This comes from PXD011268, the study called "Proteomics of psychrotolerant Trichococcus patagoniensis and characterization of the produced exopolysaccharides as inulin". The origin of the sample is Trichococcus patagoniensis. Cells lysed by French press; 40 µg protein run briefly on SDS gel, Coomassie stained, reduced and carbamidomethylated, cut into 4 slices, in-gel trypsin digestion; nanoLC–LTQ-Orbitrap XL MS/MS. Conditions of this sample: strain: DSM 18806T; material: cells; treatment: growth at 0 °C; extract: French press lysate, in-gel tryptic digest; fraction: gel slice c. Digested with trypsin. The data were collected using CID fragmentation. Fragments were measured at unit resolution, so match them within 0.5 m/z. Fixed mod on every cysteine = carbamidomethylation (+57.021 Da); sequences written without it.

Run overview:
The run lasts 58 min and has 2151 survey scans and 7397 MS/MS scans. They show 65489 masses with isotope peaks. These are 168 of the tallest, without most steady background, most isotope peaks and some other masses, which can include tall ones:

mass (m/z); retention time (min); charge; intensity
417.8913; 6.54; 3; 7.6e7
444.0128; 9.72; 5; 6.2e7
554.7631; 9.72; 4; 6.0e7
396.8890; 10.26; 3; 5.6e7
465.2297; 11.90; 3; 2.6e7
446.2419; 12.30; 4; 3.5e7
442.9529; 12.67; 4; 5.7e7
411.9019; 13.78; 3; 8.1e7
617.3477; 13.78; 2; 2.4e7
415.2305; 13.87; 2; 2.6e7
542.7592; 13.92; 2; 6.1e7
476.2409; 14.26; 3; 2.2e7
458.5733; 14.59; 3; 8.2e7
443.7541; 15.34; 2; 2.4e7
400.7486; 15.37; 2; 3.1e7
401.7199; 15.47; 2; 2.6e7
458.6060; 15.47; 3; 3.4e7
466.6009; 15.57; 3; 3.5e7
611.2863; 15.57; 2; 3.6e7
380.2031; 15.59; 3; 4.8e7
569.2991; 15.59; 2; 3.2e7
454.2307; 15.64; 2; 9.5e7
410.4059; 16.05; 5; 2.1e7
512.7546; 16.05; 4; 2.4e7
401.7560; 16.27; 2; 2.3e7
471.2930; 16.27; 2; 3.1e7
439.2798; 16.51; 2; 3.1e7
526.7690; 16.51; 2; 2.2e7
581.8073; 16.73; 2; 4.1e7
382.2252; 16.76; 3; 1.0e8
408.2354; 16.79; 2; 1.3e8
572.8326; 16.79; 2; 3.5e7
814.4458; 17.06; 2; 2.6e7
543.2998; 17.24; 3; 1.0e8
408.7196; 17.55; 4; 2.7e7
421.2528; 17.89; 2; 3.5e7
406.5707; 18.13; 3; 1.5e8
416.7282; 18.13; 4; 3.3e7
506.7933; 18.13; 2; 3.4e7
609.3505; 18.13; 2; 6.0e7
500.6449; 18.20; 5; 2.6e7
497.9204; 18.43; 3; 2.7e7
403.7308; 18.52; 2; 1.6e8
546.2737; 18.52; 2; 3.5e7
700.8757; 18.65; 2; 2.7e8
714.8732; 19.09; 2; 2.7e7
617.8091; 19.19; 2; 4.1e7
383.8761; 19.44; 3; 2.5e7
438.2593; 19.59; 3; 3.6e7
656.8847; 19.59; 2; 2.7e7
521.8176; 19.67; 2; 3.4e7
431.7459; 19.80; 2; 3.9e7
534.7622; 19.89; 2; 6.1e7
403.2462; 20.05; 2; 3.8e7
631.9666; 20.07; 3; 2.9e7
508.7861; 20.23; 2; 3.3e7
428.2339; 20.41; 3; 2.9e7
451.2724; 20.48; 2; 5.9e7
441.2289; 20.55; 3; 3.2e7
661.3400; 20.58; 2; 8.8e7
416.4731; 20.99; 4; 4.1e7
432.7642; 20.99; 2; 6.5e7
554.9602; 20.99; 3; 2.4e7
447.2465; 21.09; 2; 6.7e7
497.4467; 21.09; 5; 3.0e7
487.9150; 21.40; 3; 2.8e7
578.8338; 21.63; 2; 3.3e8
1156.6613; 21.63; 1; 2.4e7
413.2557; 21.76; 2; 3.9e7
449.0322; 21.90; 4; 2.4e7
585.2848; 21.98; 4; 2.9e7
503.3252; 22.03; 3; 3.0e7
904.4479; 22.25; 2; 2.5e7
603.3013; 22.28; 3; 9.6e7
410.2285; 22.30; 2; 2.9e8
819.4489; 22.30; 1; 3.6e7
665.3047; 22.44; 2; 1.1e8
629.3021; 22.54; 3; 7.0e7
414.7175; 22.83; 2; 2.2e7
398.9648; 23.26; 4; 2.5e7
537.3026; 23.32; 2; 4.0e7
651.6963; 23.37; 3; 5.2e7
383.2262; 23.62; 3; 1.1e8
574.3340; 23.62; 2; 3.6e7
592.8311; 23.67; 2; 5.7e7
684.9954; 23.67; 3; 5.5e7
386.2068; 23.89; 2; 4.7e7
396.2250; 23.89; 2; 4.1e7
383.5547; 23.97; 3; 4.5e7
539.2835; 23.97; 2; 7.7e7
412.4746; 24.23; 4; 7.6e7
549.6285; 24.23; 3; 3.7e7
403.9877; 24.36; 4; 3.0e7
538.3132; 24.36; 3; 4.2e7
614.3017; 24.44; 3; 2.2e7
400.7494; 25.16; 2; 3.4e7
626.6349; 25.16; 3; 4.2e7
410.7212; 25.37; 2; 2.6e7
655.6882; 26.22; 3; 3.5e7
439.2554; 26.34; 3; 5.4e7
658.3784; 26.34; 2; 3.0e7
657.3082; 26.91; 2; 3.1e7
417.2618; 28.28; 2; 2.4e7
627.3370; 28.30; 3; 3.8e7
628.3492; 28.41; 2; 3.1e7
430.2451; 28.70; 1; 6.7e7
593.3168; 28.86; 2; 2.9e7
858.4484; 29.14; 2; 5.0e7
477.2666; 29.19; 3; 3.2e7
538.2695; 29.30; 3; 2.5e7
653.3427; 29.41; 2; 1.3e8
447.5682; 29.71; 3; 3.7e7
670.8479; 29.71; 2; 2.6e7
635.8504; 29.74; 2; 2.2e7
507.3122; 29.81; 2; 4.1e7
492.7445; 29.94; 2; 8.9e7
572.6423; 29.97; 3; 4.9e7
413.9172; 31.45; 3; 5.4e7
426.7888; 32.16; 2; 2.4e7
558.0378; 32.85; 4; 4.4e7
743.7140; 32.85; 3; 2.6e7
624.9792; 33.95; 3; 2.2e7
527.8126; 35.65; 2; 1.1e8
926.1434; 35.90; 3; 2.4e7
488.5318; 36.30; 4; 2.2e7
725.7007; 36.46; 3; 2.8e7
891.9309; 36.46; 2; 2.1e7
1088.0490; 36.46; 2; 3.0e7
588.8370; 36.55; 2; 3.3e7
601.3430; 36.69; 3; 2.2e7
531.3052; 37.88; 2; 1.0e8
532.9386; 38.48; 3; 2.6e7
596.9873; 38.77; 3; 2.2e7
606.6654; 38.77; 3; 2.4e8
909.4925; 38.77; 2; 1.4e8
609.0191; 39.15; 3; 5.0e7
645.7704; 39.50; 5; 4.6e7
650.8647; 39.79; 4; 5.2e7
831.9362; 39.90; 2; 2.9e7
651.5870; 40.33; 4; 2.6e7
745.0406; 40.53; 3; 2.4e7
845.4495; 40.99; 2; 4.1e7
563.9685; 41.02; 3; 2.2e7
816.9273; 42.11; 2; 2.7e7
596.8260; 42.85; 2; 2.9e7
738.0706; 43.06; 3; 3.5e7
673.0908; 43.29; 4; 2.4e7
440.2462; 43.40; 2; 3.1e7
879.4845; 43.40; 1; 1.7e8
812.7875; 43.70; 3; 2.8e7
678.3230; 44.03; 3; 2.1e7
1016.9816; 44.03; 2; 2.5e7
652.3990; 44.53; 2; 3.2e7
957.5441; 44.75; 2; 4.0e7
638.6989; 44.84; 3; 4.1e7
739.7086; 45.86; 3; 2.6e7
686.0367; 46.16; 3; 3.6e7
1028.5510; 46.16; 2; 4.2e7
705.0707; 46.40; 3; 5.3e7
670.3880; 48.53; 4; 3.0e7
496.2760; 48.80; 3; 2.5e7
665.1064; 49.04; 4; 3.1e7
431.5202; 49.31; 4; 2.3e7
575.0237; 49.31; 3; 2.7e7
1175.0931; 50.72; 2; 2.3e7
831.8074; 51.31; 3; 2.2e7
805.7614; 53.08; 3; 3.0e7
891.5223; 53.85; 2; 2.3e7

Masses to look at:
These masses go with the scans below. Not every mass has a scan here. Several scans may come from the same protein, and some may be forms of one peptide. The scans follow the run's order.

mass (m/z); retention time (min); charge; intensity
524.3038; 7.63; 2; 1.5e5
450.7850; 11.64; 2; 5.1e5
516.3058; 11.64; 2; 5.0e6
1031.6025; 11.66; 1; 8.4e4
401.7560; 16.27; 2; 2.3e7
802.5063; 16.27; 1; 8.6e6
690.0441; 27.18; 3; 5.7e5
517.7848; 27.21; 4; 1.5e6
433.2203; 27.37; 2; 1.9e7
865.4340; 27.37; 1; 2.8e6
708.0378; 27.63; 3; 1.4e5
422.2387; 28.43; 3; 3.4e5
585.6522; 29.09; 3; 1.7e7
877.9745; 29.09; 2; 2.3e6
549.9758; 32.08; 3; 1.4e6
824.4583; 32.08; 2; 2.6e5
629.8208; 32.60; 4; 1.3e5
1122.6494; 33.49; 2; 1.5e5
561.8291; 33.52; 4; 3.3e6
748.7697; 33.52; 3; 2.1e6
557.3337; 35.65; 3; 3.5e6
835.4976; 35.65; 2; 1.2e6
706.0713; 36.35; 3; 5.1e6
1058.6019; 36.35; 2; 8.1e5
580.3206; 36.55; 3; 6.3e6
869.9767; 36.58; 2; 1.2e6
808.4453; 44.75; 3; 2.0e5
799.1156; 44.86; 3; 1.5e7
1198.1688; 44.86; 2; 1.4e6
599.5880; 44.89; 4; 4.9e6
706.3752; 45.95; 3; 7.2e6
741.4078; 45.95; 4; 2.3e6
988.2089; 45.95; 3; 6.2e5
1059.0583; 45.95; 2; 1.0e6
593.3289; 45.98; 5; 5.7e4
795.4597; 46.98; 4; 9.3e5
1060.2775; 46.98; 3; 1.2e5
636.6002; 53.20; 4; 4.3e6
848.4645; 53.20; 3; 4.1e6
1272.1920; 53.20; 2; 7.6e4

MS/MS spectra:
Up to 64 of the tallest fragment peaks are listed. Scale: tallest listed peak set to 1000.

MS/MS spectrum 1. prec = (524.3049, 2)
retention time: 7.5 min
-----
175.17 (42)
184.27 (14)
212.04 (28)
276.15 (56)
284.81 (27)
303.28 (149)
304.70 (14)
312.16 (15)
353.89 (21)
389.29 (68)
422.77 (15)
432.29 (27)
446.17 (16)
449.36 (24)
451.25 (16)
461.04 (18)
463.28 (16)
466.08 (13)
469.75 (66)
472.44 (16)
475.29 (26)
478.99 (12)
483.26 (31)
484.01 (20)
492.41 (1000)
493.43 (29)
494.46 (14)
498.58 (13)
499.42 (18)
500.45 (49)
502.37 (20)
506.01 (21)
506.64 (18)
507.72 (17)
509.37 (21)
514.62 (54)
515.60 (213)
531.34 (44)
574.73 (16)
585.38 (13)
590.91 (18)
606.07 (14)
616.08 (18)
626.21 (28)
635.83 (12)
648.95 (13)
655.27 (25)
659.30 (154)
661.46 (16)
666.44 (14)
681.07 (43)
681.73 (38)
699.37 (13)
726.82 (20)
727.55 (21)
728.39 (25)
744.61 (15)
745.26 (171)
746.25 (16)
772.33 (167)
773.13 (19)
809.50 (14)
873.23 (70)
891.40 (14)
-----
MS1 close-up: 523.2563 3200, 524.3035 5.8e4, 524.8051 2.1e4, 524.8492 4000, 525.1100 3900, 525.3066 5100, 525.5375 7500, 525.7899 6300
Peak identities: y_1 +R at 175.17 | y_2 +K at 303.28 | y_3 +E at 432.29 | y_4 +V at 531.34 | y_5 +Q at 659.30 | y_6 +L at 772.33 | b_2 +M(ox)K at 276.15 | b_3 +L at 389.29 | b_6 +QVE at 745.26 | b_6-18 at 727.55 | b_6-17 at 728.39 | prec-18^2+ at 515.60 | b_6 M+1 at 746.25 | y_6 M+1 at 773.13
Interpretation: M(ox)KLQVEKR [99%]

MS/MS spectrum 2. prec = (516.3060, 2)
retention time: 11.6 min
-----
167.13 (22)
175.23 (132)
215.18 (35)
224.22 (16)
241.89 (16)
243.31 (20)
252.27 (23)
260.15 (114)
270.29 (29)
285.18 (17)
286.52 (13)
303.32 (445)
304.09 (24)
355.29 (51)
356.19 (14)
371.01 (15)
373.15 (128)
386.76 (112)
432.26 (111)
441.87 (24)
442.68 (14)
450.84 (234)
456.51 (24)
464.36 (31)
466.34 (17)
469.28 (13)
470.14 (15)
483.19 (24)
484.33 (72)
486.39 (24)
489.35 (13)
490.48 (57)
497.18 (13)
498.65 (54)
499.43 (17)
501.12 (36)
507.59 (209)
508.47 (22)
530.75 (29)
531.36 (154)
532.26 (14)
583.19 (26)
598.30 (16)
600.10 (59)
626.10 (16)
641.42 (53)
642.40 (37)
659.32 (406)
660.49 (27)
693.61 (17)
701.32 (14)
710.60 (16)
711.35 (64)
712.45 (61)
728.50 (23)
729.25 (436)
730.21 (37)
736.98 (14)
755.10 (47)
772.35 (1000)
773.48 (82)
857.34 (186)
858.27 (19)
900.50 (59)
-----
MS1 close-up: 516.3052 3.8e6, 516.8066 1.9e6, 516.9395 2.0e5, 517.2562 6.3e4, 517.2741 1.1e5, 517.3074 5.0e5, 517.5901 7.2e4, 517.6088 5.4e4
Against scan 1, this peptide measures about 16.00 Da lighter. Shared peaks include scan 1's y_1, y_2, y_3, y_4, y_5 and y_6. Shifted by that mass: scan 1's b_2 to 260.15, b_3 to 373.15, b_6 to 729.25.
Peak identities: y_1 +R at 175.23 | y_2 +K at 303.32 | y_3 +E at 432.26 | y_4 +V at 531.36 | y_5 +Q at 659.32 | y_6 +L at 772.35 | y_6^2+ at 386.76 | y_7 +K at 900.50 | y_7^2+ at 450.84 | b_2 +MK at 260.15 | b_3 +L at 373.15 | b_4 +Q at 501.12 | b_5 +V at 600.10 | b_6 +E at 729.25 | b_7 +K at 857.34 | y_5-18 at 641.42 | b_3-18 at 355.29 | b_4-18 at 483.19 | b_4-17 at 484.33 | b_5-17 at 583.19 | b_6-18 at 711.35 | prec-18^2+ at 507.59 | y_4 M+1 at 532.26 | y_5 M+1 at 660.49 | b_6 M+1 at 730.21 | y_6 M+1 at 773.48 | b_7 M+1 at 858.27
Interpretation: MKLQVEKR [99%]

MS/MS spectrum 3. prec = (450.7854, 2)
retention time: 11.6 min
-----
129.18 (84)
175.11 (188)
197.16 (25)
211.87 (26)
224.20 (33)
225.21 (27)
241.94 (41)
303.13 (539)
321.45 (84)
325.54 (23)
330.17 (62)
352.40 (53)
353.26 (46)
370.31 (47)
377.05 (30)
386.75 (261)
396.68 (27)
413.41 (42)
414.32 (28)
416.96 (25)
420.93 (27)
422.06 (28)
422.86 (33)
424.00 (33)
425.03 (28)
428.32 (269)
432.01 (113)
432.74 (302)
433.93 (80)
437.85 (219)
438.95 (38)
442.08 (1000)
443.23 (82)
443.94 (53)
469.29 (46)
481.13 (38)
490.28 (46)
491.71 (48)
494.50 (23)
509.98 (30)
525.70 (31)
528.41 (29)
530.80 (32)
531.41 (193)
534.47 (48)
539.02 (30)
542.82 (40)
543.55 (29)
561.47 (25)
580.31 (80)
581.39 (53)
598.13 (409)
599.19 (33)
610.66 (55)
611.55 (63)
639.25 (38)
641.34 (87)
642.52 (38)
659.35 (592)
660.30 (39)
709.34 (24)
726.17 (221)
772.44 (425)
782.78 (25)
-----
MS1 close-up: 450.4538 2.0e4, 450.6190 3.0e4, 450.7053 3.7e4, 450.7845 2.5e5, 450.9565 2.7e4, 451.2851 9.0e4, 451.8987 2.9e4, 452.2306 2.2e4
Compared with scan 2, the neutral mass is about 131.04 Da lighter. The peaks in common include scan 2's y_1, y_2, y_3, y_4, y_5, y_6 and y_6^2+. Shifted by that mass: scan 2's b_4 to 370.31 (b_3 here), b_5 to 469.29 (b_4 here), b_6 to 598.13 (b_5 here).
Peak identities: y_1 +R at 175.11 | y_2 +K at 303.13 | y_3 +E at 432.01 | y_4 +V at 531.41 | y_5 +Q at 659.35 | y_6 +L at 772.44 | y_6^2+ at 386.75 | b_3 +KLQ at 370.31 | b_4 +V at 469.29 | b_5 +E at 598.13 | y_5-18 at 641.34 | y_5-18^2+ at 321.45 | b_2-18 at 224.20 | b_5-18 at 580.31 | b_6-17 at 709.34 | prec-18^2+ at 442.08 | b_5 M+1 at 599.19 | y_5-18 M+1 at 642.52 | y_5 M+1 at 660.30
Interpretation: KLQVEKR [99%]

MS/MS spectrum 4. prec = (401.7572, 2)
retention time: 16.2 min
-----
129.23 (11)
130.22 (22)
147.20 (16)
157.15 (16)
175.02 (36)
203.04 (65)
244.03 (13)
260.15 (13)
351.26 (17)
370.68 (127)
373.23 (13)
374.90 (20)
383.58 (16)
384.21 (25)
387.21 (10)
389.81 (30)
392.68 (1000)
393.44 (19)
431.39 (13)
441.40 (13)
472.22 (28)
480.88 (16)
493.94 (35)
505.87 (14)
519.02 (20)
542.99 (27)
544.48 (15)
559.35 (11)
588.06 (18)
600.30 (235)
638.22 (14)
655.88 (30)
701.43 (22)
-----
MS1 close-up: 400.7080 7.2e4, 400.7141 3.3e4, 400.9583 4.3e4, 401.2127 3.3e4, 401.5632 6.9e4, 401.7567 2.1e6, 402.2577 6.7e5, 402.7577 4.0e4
Peak identities: y_4 at 472.22 | y_5 +Q at 600.30 | y_6 +T at 701.43 | b_2 +TT at 203.04 | a_2 at 175.02 | prec-18^2+ at 392.68
Interpretation: TTQVILK [99%]

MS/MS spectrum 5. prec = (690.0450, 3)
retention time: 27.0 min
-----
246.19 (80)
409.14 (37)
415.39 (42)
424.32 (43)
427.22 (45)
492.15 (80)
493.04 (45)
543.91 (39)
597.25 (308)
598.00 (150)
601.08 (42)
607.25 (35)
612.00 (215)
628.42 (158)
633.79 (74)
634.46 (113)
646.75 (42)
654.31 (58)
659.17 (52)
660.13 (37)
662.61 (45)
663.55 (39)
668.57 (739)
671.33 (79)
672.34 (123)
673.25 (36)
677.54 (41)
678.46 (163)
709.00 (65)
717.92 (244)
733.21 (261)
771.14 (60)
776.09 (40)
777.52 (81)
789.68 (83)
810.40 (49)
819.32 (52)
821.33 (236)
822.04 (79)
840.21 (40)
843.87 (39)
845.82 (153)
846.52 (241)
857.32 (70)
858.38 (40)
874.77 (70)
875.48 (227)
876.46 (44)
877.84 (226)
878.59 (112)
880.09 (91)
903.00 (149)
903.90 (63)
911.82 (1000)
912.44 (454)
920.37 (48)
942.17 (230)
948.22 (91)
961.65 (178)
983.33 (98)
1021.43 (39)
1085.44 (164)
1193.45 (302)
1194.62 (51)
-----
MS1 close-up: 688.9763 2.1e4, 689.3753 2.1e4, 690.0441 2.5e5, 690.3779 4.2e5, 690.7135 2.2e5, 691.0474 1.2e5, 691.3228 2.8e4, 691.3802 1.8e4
Peak identities: y_2 +VK at 246.19 | y_7 at 733.21 | y_8 +L at 846.52 | y_9 +H at 983.33 | y_9^2+ at 492.15 | y_11 +PI at 1193.45 | y_11^2+ at 597.25 | y_12^2+ +V at 646.75 | y_15^2+ +TM(ox)T at 821.33 | y_16^2+ +L at 877.84 | y_17^2+ +K at 942.17 | y_17^3+ at 628.42 | b_4 at 427.22 | b_7 +TM(ox)T at 776.09 | b_8 +V at 875.48 | b_10 +PI at 1085.44 | b_11^2+ +H at 612.00 | b_12^2+ +L at 668.57 | b_13^2+ +V at 717.92 | b_15^2+ +GS at 789.68 | b_17^2+ +ED at 911.82 | b_18^2+ +V at 961.65 | b_4-18 at 409.14 | b_8-18 at 857.32 | b_17-18^2+ at 903.00 | b_16-17^2+ or b_16-18^2+ at 845.82 | b_8 M+1 at 876.46 | y_11 M+1 at 1194.62
Interpretation: GQKLTM(ox)TVPIHLVGSEDVK [99%]

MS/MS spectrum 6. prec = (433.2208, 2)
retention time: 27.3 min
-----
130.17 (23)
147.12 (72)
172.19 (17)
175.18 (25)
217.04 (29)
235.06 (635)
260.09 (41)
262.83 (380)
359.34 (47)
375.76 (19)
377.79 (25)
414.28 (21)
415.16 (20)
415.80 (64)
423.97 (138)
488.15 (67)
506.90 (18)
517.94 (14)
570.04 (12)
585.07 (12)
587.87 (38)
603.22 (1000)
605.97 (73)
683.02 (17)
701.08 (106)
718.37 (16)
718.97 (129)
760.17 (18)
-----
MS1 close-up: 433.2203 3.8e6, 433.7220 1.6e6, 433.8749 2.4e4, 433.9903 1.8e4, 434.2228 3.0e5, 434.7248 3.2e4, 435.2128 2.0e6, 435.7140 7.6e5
Peak identities: y_1 +K at 147.12 | y_2 +L at 260.09 | y_4 +EV at 488.15 | y_5 +D at 603.22 | b_2 +DF at 262.83 | b_3 +D at 377.79 | b_5 +EV at 605.97 | b_6 +L at 718.97 | b_5-18 at 587.87 | b_6-18 at 701.08 | a_2 at 235.06 | prec-18^2+ at 423.97
Interpretation: DFDEVLK [99%]

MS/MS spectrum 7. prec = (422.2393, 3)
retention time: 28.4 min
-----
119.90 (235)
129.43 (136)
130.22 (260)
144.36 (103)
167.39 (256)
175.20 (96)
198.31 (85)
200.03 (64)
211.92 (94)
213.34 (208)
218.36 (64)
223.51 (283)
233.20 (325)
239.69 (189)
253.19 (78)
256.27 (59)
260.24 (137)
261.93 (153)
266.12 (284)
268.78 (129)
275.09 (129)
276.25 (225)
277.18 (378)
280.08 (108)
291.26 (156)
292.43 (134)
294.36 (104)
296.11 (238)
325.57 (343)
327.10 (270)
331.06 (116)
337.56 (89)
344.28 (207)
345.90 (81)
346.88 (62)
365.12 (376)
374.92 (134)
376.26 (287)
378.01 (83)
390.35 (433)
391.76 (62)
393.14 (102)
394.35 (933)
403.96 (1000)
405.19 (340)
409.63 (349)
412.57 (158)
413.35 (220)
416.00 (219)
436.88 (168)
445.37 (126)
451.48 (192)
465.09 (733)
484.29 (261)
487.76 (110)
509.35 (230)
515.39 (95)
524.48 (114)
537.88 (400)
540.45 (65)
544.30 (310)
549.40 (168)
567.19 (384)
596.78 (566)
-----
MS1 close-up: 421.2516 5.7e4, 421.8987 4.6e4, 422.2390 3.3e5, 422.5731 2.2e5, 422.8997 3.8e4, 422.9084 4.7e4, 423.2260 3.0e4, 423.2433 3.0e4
Peak identities: no ion series assigned
Interpretation: no confident match

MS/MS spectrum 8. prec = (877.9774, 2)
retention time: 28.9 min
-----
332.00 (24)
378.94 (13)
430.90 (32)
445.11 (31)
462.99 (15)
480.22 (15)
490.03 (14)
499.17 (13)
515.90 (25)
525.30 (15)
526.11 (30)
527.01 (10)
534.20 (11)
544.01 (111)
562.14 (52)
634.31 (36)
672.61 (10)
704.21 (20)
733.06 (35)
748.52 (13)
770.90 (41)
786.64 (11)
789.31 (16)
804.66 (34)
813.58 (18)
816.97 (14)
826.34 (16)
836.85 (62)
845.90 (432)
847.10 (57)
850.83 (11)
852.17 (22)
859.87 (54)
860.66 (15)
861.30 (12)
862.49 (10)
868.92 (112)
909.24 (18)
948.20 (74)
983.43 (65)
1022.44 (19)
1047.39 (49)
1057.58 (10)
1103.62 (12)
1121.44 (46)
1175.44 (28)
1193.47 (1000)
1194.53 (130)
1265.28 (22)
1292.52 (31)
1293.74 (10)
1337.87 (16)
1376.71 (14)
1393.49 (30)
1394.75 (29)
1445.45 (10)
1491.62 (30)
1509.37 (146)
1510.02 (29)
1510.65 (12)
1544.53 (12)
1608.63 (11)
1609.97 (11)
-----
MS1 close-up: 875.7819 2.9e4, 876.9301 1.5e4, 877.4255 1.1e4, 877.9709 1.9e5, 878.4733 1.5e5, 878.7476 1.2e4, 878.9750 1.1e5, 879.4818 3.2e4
Compared with scan 5, this peptide measures about 313.17 Da lighter. The peaks in common include scan 5's y_7, y_9 and y_11. Shifted by that mass: scan 5's b_8 to 562.14 (b_5 here).
Peak identities: y_6 at 634.31 | y_7 +V at 733.06 | y_9 +HL at 983.43 | y_11 +PI at 1193.47 | y_12 +V at 1292.52 | y_13 +T at 1393.49 | y_14^2+ +M(ox) at 770.90 | b_5 at 562.14 | b_10 at 1121.44 | b_12 +GS at 1265.28 | b_13 +E at 1394.75 | b_14 +D at 1509.37 | y_11-18 at 1175.44 | b_4-18 at 445.11 | b_5-18 at 544.01 | b_14-18 at 1491.62 | prec-18^2+ at 868.92 | y_11 M+1 at 1194.53
Interpretation: LTM(ox)TVPIHLVGSEDVK [99%]

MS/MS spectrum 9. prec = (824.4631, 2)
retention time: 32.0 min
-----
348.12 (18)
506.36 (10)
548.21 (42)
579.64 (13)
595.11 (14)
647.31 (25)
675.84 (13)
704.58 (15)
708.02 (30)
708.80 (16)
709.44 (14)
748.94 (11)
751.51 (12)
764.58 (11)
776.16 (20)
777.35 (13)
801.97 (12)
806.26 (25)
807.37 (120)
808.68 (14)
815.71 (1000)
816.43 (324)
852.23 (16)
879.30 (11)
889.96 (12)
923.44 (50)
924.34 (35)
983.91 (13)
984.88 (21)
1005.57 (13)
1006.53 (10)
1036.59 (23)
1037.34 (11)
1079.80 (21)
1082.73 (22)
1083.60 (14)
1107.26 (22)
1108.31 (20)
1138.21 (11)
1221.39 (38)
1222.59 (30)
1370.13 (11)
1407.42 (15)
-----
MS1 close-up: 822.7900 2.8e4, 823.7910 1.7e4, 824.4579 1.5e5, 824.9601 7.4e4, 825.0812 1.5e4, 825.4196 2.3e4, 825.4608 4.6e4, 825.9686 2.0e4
Peak identities: y_6 at 548.21 | y_7 +V at 647.31 | y_9 +FE at 923.44 | y_10 +I at 1036.59 | y_12 +NA at 1221.39 | b_10-18 at 1082.73 | prec-18^2+ at 815.71 | prec-17^2+ at 816.43 | y_9 M+1 at 924.34
Interpretation: QLGKNAIFEVSISGGK [99%]

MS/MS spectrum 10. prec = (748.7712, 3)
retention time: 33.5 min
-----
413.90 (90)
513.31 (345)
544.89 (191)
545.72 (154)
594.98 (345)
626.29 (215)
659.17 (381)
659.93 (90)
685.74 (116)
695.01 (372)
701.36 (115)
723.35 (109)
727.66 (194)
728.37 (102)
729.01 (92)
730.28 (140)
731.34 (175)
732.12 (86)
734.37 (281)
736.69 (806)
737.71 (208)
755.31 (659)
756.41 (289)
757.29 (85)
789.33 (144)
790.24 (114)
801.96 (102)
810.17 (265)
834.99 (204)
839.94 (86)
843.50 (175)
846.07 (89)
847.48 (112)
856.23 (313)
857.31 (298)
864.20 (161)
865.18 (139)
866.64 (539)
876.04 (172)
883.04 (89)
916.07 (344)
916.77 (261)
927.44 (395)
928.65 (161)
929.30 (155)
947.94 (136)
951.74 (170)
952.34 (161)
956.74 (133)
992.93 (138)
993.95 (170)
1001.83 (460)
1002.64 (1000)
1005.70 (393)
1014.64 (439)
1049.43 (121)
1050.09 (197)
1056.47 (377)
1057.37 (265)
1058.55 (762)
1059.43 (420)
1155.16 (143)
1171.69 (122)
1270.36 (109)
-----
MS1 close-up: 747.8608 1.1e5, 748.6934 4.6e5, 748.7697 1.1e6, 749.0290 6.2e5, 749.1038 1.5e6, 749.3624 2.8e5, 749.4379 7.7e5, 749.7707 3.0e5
Peak identities: y_7 at 755.31 | y_8 +T at 856.23 | y_9 +A at 927.44 | y_10 +E at 1056.47 | y_14^2+ at 728.37 | y_15^2+ +Y at 810.17 | y_16^2+ +I at 866.64 | y_17^2+ +V at 916.07 | y_18^2+ +A at 951.74 | y_19^2+ +T at 1001.83 | y_20^2+ +L at 1058.55 | b_5 at 513.31 | b_6 +I at 626.29 | b_7 +Y at 789.33 | b_11^2+ at 594.98 | b_12^2+ +E at 659.17 | b_13^2+ +A at 695.01 | b_16^2+ +TPV at 843.50 | b_18^2+ +LL at 956.74 | b_13-18^2+ at 685.74 | b_20^2+ or y_20-18^2+ at 1049.43 | y_7 M+1 at 756.41 | y_10 M+1 at 1057.37
Interpretation: KLTAVIYGKDVEATPVLLDAK [99%]

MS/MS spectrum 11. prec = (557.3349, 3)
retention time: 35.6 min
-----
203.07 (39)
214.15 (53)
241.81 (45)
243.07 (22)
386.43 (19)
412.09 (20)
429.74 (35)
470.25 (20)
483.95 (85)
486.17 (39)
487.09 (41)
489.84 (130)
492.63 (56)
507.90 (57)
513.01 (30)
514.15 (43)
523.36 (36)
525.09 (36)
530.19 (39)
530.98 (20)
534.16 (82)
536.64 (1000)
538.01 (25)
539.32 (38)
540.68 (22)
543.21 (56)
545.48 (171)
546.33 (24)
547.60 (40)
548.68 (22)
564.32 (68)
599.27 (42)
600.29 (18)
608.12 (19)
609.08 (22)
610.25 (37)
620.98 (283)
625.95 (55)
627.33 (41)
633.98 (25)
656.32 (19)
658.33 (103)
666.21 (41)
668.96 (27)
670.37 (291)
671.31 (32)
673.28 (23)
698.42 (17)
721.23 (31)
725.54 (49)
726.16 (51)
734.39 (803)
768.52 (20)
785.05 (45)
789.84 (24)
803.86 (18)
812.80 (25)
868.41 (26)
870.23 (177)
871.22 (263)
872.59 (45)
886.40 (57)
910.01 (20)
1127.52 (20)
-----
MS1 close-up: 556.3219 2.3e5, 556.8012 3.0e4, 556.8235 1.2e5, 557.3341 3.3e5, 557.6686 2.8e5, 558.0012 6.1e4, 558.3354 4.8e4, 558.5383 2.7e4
Peak identities: y_5 at 530.19 | y_6 +Q at 658.33 | y_8 +DI at 886.40 | y_9^2+ +K at 507.90 | y_10 +L at 1127.52 | y_10^2+ at 564.32 | y_11^2+ +I at 620.98 | y_13^2+ +QV at 734.39 | y_13^3+ at 489.84 | y_14^2+ +T at 785.05 | b_2 +TT at 203.07 | b_5 +QVI at 543.21 | b_6 +L at 656.32 | y_2-17 at 243.07 | y_13-18^3+ at 483.95 | y_12^2+ or b_12^2+ at 670.37
Interpretation: TTQVILKDIQQAALK [99%]

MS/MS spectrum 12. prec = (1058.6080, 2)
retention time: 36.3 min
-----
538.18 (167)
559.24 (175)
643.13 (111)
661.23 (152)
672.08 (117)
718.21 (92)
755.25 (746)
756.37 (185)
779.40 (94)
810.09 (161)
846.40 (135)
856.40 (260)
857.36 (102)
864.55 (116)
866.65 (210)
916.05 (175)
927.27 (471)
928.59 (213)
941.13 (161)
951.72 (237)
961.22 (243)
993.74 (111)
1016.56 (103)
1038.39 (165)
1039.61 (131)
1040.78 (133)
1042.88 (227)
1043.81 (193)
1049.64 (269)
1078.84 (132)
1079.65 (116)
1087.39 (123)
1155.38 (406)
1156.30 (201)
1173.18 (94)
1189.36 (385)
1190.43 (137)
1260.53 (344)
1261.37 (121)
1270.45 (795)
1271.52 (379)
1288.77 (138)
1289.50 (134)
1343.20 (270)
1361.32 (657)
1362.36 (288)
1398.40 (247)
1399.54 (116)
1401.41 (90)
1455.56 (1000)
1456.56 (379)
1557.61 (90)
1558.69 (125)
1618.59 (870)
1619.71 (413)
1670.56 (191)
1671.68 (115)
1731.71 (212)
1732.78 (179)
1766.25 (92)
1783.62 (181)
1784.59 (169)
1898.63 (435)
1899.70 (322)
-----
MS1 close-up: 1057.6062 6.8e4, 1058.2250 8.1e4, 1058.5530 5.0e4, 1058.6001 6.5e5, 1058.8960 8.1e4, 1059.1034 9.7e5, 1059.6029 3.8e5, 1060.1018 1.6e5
Against scan 10, this peptide measures about 128.09 Da lighter. Shared peaks include scan 10's y_7, y_9, y_17^2+ and y_18^2+. Moved by the same mass, divided by the ion's charge: that scan's b_7 to 661.23 (b_6 here), b_16^2+ to 779.40 (b_15^2+ here).
Peak identities: y_7 at 755.25 | y_9 +AT at 927.27 | y_11 +VE at 1155.38 | y_12 +D at 1270.45 | y_13 +K at 1398.40 | y_14 +G at 1455.56 | y_15 +Y at 1618.59 | y_16 +I at 1731.71 | y_17^2+ +V at 916.05 | y_18^2+ +A at 951.72 | b_6 at 661.23 | b_7 +G at 718.21 | b_9 +KD at 961.22 | b_11 +VE at 1189.36 | b_12 +A at 1260.53 | b_15 +TPV at 1557.61 | b_15^2+ at 779.40 | b_16 +L at 1670.56 | b_17 +L at 1783.62 | b_6-18 at 643.13 | prec-18^2+ at 1049.64 | y_7 M+1 at 756.37 | y_11 M+1 at 1156.30 | b_11 M+1 at 1190.43 | b_12 M+1 at 1261.37 | y_12 M+1 at 1271.52 | y_13 M+1 at 1399.54 | y_14 M+1 at 1456.56 | y_15 M+1 at 1619.71 | b_16 M+1 at 1671.68 | y_16 M+1 at 1732.78 | b_17 M+1 at 1784.59
Interpretation: LTAVIYGKDVEATPVLLDAK [99%]

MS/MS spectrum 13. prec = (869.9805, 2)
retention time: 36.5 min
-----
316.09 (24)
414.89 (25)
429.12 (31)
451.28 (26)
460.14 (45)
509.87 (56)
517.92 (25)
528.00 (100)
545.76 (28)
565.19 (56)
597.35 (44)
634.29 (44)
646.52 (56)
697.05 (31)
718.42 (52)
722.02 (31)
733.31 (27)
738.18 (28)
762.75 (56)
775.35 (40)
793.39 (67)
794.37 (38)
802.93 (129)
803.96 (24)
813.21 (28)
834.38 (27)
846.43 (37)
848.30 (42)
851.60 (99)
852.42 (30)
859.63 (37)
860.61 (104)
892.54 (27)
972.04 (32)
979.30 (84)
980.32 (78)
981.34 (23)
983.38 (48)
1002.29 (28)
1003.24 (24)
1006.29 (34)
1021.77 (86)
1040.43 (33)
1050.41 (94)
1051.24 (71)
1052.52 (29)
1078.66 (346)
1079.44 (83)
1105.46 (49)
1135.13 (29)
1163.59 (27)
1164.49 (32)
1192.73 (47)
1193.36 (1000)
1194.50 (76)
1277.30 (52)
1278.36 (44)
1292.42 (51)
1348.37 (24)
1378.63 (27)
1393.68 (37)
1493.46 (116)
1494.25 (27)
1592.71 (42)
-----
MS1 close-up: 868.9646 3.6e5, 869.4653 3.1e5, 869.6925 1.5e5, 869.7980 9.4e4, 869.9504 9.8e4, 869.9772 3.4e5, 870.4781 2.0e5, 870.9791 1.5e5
Against scan 8, this peptide measures about 15.99 Da lighter. Shared peaks include scan 8's y_7, y_9, y_11, y_12 and y_13. Moved by the same mass, divided by the ion's charge: that scan's b_10 to 1105.46, b_13 to 1378.63, b_14 to 1493.46, y_14^2+ to 762.75.
Peak identities: y_7 at 733.31 | y_9 +HL at 983.38 | y_11 +PI at 1193.36 | y_12 +V at 1292.42 | y_13 +T at 1393.68 | y_14^2+ +M at 762.75 | y_15^2+ +T at 813.21 | b_9 at 1006.29 | b_10 +V at 1105.46 | b_13 +GSE at 1378.63 | b_14 +D at 1493.46 | b_15 +V at 1592.71 | b_4-18 at 429.12 | b_5-18 at 528.00 | b_7-18 at 738.18 | a_5 at 517.92 | prec-18^2+ at 860.61 | y_11 M+1 at 1194.50
Interpretation: LTMTVPIHLVGSEDVK [99%]

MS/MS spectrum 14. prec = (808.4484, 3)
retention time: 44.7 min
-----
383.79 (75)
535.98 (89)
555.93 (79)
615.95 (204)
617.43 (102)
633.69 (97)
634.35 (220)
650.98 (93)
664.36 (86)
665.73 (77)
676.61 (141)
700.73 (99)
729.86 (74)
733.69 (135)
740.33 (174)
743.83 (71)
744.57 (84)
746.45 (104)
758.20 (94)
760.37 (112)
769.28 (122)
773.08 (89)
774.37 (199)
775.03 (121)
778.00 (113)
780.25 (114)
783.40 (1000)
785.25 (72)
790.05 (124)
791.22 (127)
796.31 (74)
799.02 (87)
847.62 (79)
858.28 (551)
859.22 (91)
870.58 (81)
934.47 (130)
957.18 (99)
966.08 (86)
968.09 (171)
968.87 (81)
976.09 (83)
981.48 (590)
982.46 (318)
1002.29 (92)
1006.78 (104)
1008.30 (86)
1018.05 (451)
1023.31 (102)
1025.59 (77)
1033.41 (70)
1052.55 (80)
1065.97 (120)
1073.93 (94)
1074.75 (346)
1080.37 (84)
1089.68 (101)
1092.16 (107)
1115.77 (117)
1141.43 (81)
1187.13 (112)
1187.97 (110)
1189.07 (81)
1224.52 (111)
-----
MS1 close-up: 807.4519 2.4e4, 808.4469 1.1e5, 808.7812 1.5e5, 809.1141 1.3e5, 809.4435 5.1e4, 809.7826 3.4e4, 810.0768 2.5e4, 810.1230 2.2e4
Peak identities: y_7 at 858.28 | y_16^2+ at 934.47 | b_7 at 740.33 | b_11 at 1224.52 | b_13^2+ +QN at 733.69 | b_14^2+ +V at 783.40 | b_18^2+ at 1018.05 | b_19^2+ +I at 1074.75 | b_14-18^2+ at 774.37 | y_7 M+1 at 859.22
Interpretation: DIQQAALKNEIQNVELQVIT(fo)K [60%]; DIQQAALKNEIQNVELQVITK(fo) [25%]
Localization is not certain.

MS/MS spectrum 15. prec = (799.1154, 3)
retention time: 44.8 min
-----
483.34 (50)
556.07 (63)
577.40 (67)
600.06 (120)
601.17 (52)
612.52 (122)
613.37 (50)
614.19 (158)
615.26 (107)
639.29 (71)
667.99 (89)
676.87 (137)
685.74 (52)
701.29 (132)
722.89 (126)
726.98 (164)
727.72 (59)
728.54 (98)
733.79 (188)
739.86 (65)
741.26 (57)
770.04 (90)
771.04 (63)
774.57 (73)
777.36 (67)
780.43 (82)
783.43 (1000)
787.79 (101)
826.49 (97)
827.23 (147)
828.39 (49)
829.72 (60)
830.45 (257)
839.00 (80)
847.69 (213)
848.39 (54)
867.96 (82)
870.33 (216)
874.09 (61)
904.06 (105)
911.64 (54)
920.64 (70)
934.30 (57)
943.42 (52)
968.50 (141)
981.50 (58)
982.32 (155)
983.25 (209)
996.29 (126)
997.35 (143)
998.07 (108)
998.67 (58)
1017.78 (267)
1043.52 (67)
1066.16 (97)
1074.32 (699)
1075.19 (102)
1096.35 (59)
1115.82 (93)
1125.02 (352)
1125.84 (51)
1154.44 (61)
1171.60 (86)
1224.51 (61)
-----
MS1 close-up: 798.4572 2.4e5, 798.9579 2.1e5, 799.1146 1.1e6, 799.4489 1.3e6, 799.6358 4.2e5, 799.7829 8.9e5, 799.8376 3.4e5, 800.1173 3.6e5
Peak identities: y_6 at 701.29 | y_7 +E at 830.45 | y_9 +NV at 1043.52 | y_10 +Q at 1171.60 | y_16^2+ at 920.64 | y_16^3+ at 614.19 | b_9 at 982.32 | b_11 +EI at 1224.51 | b_12^2+ +Q at 676.87 | b_13^2+ +N at 733.79 | b_14^2+ +V at 783.43 | b_15^2+ +E at 847.69 | b_17^2+ +LQ at 968.50 | b_18^2+ +V at 1017.78 | b_19^2+ +I at 1074.32 | b_20^2+ +T at 1125.02
Interpretation: DIQQAALKNEIQNVELQVITK [99%]

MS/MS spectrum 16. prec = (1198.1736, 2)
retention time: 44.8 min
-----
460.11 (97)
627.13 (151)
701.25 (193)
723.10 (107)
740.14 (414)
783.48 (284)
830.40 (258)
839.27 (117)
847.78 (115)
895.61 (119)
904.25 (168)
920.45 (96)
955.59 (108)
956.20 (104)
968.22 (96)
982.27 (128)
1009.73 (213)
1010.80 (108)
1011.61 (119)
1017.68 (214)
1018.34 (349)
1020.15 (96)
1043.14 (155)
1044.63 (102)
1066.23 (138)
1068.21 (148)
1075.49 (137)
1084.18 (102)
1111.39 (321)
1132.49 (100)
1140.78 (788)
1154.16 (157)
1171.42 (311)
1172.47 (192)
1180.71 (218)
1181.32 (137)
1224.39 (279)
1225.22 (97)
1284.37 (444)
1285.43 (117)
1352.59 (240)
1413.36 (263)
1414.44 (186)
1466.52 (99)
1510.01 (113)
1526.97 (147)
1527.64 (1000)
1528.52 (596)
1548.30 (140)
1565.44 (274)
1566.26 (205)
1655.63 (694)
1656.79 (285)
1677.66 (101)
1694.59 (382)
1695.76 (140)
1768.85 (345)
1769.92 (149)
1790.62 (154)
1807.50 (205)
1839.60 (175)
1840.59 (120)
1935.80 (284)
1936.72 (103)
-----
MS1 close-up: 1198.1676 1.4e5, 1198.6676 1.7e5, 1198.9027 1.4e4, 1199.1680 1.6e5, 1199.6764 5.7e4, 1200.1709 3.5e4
The same neutral mass as scan 15, at another charge and at about the same time. Recurring here: scan 15's b_9, b_11, b_15^2+, y_6, y_7, y_9, y_10 and y_16^2+.
Peak identities: y_4 at 460.11 | y_6 +LQ at 701.25 | y_7 +E at 830.40 | y_9 +NV at 1043.14 | y_10 +Q at 1171.42 | y_11 +I at 1284.37 | y_12 +E at 1413.36 | y_13 +N at 1527.64 | y_14 +K at 1655.63 | y_15 +L at 1768.85 | y_16 +A at 1839.60 | y_16^2+ at 920.45 | y_18^2+ +QA at 1020.15 | y_19^2+ +Q at 1084.18 | y_20^2+ +I at 1140.78 | b_6 at 627.13 | b_7 +L at 740.14 | b_9 +KN at 982.27 | b_10 +E at 1111.39 | b_11 +I at 1224.39 | b_12 +Q at 1352.59 | b_13 +N at 1466.52 | b_14 +V at 1565.44 | b_15 +E at 1694.59 | b_15^2+ at 847.78 | b_16^2+ +L at 904.25 | b_17 +Q at 1935.80 | b_18^2+ +V at 1018.34 | b_7-17 at 723.10 | b_15-17 at 1677.66 | b_16-17 at 1790.62 | y_10 M+1 at 1172.47 | b_11 M+1 at 1225.22 | y_11 M+1 at 1285.43 | y_12 M+1 at 1414.44 | y_13 M+1 at 1528.52 | b_14 M+1 at 1566.26 | y_14 M+1 at 1656.79 | b_15 M+1 at 1695.76 | y_15 M+1 at 1769.92 | y_16 M+1 at 1840.59 | b_17 M+1 at 1936.72
Interpretation: DIQQAALKNEIQNVELQVITK [99%]

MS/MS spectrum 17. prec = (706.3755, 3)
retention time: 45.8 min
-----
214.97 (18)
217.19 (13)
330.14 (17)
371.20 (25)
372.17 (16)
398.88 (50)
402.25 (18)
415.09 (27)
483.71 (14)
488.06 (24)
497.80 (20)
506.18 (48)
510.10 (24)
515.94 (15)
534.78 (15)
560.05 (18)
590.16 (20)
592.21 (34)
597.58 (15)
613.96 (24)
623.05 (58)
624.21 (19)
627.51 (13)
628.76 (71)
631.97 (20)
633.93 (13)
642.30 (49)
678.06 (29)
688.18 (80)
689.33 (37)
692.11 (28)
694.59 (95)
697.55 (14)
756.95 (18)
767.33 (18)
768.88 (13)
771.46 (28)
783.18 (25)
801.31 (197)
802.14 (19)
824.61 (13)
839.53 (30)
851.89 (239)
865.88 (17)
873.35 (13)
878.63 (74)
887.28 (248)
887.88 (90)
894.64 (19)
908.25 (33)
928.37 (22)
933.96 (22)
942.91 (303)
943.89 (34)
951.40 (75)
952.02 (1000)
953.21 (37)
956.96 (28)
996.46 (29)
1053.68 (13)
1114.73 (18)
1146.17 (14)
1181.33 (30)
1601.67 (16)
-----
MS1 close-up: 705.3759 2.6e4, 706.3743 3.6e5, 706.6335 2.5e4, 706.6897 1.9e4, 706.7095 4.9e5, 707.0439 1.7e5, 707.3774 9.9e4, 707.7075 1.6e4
Peak identities: y_14^2+ at 801.31 | y_15^2+ +T at 851.89 | y_16^2+ +A at 887.28 | y_16^3+ at 592.21 | y_17^2+ +E at 952.02 | b_4 at 415.09 | y_12-18^2+ at 694.59 | y_16-18^2+ at 878.63 | y_17-18^2+ at 942.91
Interpretation: DVEATPVLLDAKDFDEVLK [90%]

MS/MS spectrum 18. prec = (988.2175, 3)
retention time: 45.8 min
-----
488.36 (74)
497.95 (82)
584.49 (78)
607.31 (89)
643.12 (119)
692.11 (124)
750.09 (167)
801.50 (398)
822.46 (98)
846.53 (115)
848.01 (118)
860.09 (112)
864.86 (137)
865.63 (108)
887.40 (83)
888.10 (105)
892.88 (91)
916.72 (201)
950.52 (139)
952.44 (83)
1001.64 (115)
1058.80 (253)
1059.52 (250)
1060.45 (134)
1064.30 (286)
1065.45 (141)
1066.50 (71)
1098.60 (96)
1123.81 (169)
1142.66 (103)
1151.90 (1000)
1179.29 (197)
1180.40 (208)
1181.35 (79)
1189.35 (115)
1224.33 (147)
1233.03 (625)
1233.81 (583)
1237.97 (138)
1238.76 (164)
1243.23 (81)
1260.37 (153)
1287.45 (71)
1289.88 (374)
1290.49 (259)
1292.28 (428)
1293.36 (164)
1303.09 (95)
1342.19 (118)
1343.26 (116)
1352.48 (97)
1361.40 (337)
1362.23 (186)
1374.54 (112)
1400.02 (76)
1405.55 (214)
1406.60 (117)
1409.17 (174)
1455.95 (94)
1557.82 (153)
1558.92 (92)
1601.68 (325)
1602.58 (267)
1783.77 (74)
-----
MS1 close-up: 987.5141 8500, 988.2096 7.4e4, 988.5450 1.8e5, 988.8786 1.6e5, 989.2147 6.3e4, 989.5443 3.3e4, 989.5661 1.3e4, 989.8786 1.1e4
Against scan 17, this peptide measures about 845.53 Da heavier. Recurring here: scan 17's y_14^2+ and y_16^2+. Shifted by that mass, divided by the ion's charge: that scan's b_4 to 1260.37 (b_12 here), y_17^2+ to 1374.54 (y_25^2+ here).
Peak identities: y_6 at 750.09 | y_9 +AKD at 1064.30 | y_10 +D at 1179.29 | y_11 +L at 1292.28 | y_12 +L at 1405.55 | y_14 +PV at 1601.68 | y_14^2+ at 801.50 | y_16^2+ +AT at 887.40 | y_18^2+ +VE at 1001.64 | y_19^2+ +D at 1058.80 | y_21^2+ +GK at 1151.90 | y_22^2+ +Y at 1233.03 | y_22^3+ at 822.46 | y_23^2+ +I at 1289.88 | y_23^3+ at 860.09 | y_25^2+ +AV at 1374.54 | y_25^3+ at 916.72 | b_5 at 497.95 | b_11 at 1189.35 | b_12 +A at 1260.37 | b_13 +T at 1361.40 | b_17 at 1783.77 | b_22^2+ at 1180.40 | b_23^2+ +D at 1237.97 | b_25^2+ +EV at 1352.48 | b_6-18 at 643.12 | b_17^2+ or y_24^3+ at 892.88 | y_26^3+ or b_18^2+ at 950.52 | y_9 M+1 at 1065.45 | y_11 M+1 at 1293.36 | b_13 M+1 at 1362.23 | y_12 M+1 at 1406.60 | y_14 M+1 at 1602.58
Interpretation: LTAVIYGKDVEATPVLLDAKDFDEVLK [99%]

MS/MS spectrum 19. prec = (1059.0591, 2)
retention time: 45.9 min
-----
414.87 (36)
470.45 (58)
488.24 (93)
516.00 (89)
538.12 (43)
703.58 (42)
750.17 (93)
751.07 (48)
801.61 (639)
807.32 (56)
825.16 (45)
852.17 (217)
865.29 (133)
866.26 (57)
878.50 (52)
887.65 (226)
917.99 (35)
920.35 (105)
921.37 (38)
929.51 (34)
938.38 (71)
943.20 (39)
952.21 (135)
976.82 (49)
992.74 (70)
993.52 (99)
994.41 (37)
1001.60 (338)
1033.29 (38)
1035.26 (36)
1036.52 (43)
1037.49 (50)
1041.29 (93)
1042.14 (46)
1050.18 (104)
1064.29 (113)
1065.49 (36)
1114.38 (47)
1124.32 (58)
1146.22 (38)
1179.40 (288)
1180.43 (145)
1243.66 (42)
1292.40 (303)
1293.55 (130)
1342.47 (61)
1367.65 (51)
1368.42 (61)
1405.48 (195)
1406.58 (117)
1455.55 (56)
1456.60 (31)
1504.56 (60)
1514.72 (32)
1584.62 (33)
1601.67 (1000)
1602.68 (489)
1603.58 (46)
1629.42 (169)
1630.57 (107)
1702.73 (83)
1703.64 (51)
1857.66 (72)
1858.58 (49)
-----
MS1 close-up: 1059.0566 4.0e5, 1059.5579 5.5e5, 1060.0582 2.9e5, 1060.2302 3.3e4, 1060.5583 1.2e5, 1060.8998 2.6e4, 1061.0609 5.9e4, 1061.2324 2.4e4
Same neutral mass as scan 17, in a different charge state and at about the same time. Recurring here: scan 17's b_4, y_14^2+, y_15^2+, y_16^2+ and y_17^2+.
Peak identities: y_4 at 488.24 | y_6 +FD at 750.17 | y_7 +D at 865.29 | y_8 +K at 993.52 | y_9 +A at 1064.29 | y_10 +D at 1179.40 | y_11 +L at 1292.40 | y_12 +L at 1405.48 | y_13 +V at 1504.56 | y_14 +P at 1601.67 | y_14^2+ at 801.61 | y_15 +T at 1702.73 | y_15^2+ at 852.17 | y_16^2+ +A at 887.65 | y_17^2+ +E at 952.21 | y_18^2+ +V at 1001.60 | b_4 at 414.87 | b_5 +T at 516.00 | b_8 +PVL at 825.16 | b_9 +L at 938.38 | b_11 +DA at 1124.32 | b_13 +KD at 1367.65 | b_14 +F at 1514.72 | b_15 +D at 1629.42 | b_17 +EV at 1857.66 | y_14-17 at 1584.62 | b_8-18 at 807.32 | b_9-18 at 920.35 | b_10-18 at 1035.26 | prec-18^2+ at 1050.18 | y_6 M+1 at 751.07 | y_7 M+1 at 866.26 | b_9-18 M+1 at 921.37 | y_8 M+1 at 994.41 | y_9 M+1 at 1065.49 | y_10 M+1 at 1180.43 | y_11 M+1 at 1293.55 | y_12 M+1 at 1406.58 | y_14 M+1 at 1602.68 | b_15 M+1 at 1630.57 | y_15 M+1 at 1703.64 | b_17 M+1 at 1858.58
Interpretation: DVEATPVLLDAKDFDEVLK [99%]

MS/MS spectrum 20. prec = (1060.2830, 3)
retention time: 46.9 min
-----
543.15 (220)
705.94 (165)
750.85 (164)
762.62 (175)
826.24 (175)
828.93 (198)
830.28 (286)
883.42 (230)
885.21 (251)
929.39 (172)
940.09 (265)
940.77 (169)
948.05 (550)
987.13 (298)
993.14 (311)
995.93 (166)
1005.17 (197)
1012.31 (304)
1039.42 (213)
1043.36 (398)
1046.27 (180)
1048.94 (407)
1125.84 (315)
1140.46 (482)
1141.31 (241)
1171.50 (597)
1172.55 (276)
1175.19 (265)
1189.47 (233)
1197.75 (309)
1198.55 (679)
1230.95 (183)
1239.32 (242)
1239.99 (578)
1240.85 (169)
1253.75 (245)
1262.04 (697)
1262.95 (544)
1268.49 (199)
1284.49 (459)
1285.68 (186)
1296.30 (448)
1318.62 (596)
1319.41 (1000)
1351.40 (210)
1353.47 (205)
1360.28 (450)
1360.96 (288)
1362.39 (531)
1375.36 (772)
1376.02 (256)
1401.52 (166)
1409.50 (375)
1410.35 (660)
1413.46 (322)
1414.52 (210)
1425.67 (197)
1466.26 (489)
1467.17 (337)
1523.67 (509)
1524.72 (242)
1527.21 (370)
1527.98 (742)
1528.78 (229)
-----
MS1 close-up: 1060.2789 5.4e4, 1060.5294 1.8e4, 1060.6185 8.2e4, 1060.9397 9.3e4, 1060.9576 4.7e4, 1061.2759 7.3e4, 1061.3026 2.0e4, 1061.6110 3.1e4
Compared with scan 16, this peptide measures about 783.49 Da heavier. Shared peaks include scan 16's y_7, y_9, y_10, y_11 and y_12. Moved by the same mass, divided by the ion's charge: that scan's b_7 to 1523.67 (b_14 here), b_15^2+ to 1239.99 (b_22^2+ here), b_16^2+ to 1296.30 (b_23^2+ here).
Peak identities: y_7 at 830.28 | y_8 +V at 929.39 | y_9 +N at 1043.36 | y_10 +Q at 1171.50 | y_11 +I at 1284.49 | y_12 +E at 1413.46 | y_15^2+ +LKN at 885.21 | y_21^2+ at 1198.55 | y_22^2+ +K at 1262.04 | y_23^2+ +L at 1318.62 | y_24^2+ +I at 1375.36 | b_5 at 543.15 | b_9 at 1012.31 | b_11 +QQ at 1268.49 | b_13^2+ +AA at 705.94 | b_14 +L at 1523.67 | b_14^2+ at 762.62 | b_15^2+ +K at 826.24 | b_16^2+ +N at 883.42 | b_17^2+ +E at 948.05 | b_20^2+ +IQN at 1125.84 | b_20^3+ at 750.85 | b_21^2+ +V at 1175.19 | b_22^2+ +E at 1239.99 | b_23^2+ +L at 1296.30 | b_24^2+ +Q at 1360.28 | b_25^2+ +V at 1409.50 | b_25^3+ at 940.09 | b_26^2+ +I at 1466.26 | b_10 or y_20^2+ at 1140.46 | y_10 M+1 at 1172.55 | y_11 M+1 at 1285.68 | y_12 M+1 at 1414.52 | b_14 M+1 at 1524.72
Interpretation: TTQVILKDIQQAALKNEIQNVELQVITK [99%]

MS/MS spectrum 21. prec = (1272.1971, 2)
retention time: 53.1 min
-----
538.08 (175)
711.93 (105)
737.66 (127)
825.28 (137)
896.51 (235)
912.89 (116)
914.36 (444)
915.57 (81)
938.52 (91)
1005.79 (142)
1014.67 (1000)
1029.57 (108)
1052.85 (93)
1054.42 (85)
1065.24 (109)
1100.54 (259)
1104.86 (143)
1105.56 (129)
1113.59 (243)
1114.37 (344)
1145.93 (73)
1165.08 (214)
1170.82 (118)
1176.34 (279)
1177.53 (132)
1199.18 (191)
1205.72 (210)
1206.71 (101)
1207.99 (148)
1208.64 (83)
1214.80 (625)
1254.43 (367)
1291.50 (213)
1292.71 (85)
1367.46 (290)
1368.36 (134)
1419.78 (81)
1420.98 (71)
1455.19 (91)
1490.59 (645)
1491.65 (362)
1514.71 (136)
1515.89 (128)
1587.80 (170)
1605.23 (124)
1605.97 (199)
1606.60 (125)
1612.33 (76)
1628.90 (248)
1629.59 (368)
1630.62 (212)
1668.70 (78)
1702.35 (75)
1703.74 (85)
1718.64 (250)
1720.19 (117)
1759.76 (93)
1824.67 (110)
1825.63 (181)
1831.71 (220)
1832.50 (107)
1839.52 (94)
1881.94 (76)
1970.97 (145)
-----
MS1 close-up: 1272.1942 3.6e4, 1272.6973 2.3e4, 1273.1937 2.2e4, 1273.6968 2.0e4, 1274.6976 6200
Against scan 17, the neutral mass is about 426.27 Da heavier. Moved by the same mass, divided by the ion's charge: that scan's y_14^2+ to 1014.67 (y_18^2+ here), y_16^2+ to 1100.54 (y_20^2+ here), y_17^2+ to 1165.08 (y_21^2+ here).
Peak identities: y_8 at 914.36 | y_10 +FD at 1176.34 | y_11 +D at 1291.50 | y_13 +AK at 1490.59 | y_15 +LD at 1718.64 | y_16 +L at 1831.71 | y_18^2+ +PV at 1014.67 | y_20^2+ +AT at 1100.54 | y_21^2+ +E at 1165.08 | y_22^2+ +V at 1214.80 | b_8 at 825.28 | b_13 at 1367.46 | b_14 +F at 1514.71 | b_15 +D at 1629.59 | b_20^2+ at 1114.37 | y_10 M+1 at 1177.53 | b_13 M+1 at 1368.36 | y_13 M+1 at 1491.65 | b_14 M+1 at 1515.89 | b_15 M+1 at 1630.62
Interpretation: DVEATPVLLDAKDFDEVLKQLGK [99%]

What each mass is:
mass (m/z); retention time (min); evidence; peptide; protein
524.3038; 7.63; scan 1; M(ox)KLQVEKR; rplY
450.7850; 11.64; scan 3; KLQVEKR; rplY
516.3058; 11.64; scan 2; MKLQVEKR; rplY
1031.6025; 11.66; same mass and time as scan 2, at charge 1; MKLQVEKR; rplY
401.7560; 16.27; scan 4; TTQVILK; rplY
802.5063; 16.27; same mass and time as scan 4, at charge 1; TTQVILK; rplY
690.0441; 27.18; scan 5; GQKLTM(ox)TVPIHLVGSEDVK; rplY
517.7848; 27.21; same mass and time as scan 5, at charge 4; GQKLTM(ox)TVPIHLVGSEDVK; rplY
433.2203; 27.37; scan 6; DFDEVLK; rplY
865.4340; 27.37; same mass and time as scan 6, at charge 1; DFDEVLK; rplY
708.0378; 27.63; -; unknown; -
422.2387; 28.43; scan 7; unknown; -
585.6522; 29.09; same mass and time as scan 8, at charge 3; LTM(ox)TVPIHLVGSEDVK; rplY
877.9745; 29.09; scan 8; LTM(ox)TVPIHLVGSEDVK; rplY
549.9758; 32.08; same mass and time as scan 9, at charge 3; QLGKNAIFEVSISGGK; rplY
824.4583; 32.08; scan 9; QLGKNAIFEVSISGGK; rplY
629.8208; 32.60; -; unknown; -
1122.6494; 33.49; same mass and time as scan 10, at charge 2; KLTAVIYGKDVEATPVLLDAK; rplY
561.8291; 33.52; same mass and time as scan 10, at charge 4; KLTAVIYGKDVEATPVLLDAK; rplY
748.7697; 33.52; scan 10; KLTAVIYGKDVEATPVLLDAK; rplY
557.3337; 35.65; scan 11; TTQVILKDIQQAALK; rplY
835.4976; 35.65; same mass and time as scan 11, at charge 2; TTQVILKDIQQAALK; rplY
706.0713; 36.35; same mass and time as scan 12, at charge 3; LTAVIYGKDVEATPVLLDAK; rplY
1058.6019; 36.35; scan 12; LTAVIYGKDVEATPVLLDAK; rplY
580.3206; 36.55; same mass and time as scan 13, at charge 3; LTMTVPIHLVGSEDVK; rplY
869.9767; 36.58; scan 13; LTMTVPIHLVGSEDVK; rplY
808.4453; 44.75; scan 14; DIQQAALKNEIQNVELQVIT(fo)K (site uncertain); rplY
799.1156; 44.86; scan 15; DIQQAALKNEIQNVELQVITK; rplY
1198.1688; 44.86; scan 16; DIQQAALKNEIQNVELQVITK; rplY
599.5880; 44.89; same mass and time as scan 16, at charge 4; DIQQAALKNEIQNVELQVITK; rplY
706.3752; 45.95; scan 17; DVEATPVLLDAKDFDEVLK; rplY
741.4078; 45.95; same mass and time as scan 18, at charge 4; LTAVIYGKDVEATPVLLDAKDFDEVLK; rplY
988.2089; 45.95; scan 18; LTAVIYGKDVEATPVLLDAKDFDEVLK; rplY
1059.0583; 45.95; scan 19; DVEATPVLLDAKDFDEVLK; rplY
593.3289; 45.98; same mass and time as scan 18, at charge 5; LTAVIYGKDVEATPVLLDAKDFDEVLK; rplY
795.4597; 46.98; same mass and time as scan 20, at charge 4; TTQVILKDIQQAALKNEIQNVELQVITK; rplY
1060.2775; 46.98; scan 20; TTQVILKDIQQAALKNEIQNVELQVITK; rplY
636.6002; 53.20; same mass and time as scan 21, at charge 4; DVEATPVLLDAKDFDEVLKQLGK; rplY
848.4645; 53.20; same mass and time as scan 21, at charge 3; DVEATPVLLDAKDFDEVLKQLGK; rplY
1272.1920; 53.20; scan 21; DVEATPVLLDAKDFDEVLKQLGK; rplY

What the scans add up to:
- Scans 1, 2, 3, 4, 5, 6, 8, 9, 10, 11, 12, 13, 14, 15, 16, 17, 18, 19, 20 and 21: 15 peptides of Large ribosomal subunit protein bL25 (rplY, A0A2T5IE17). These scans cover residues 1-8 and 24-114 of its 198 residues.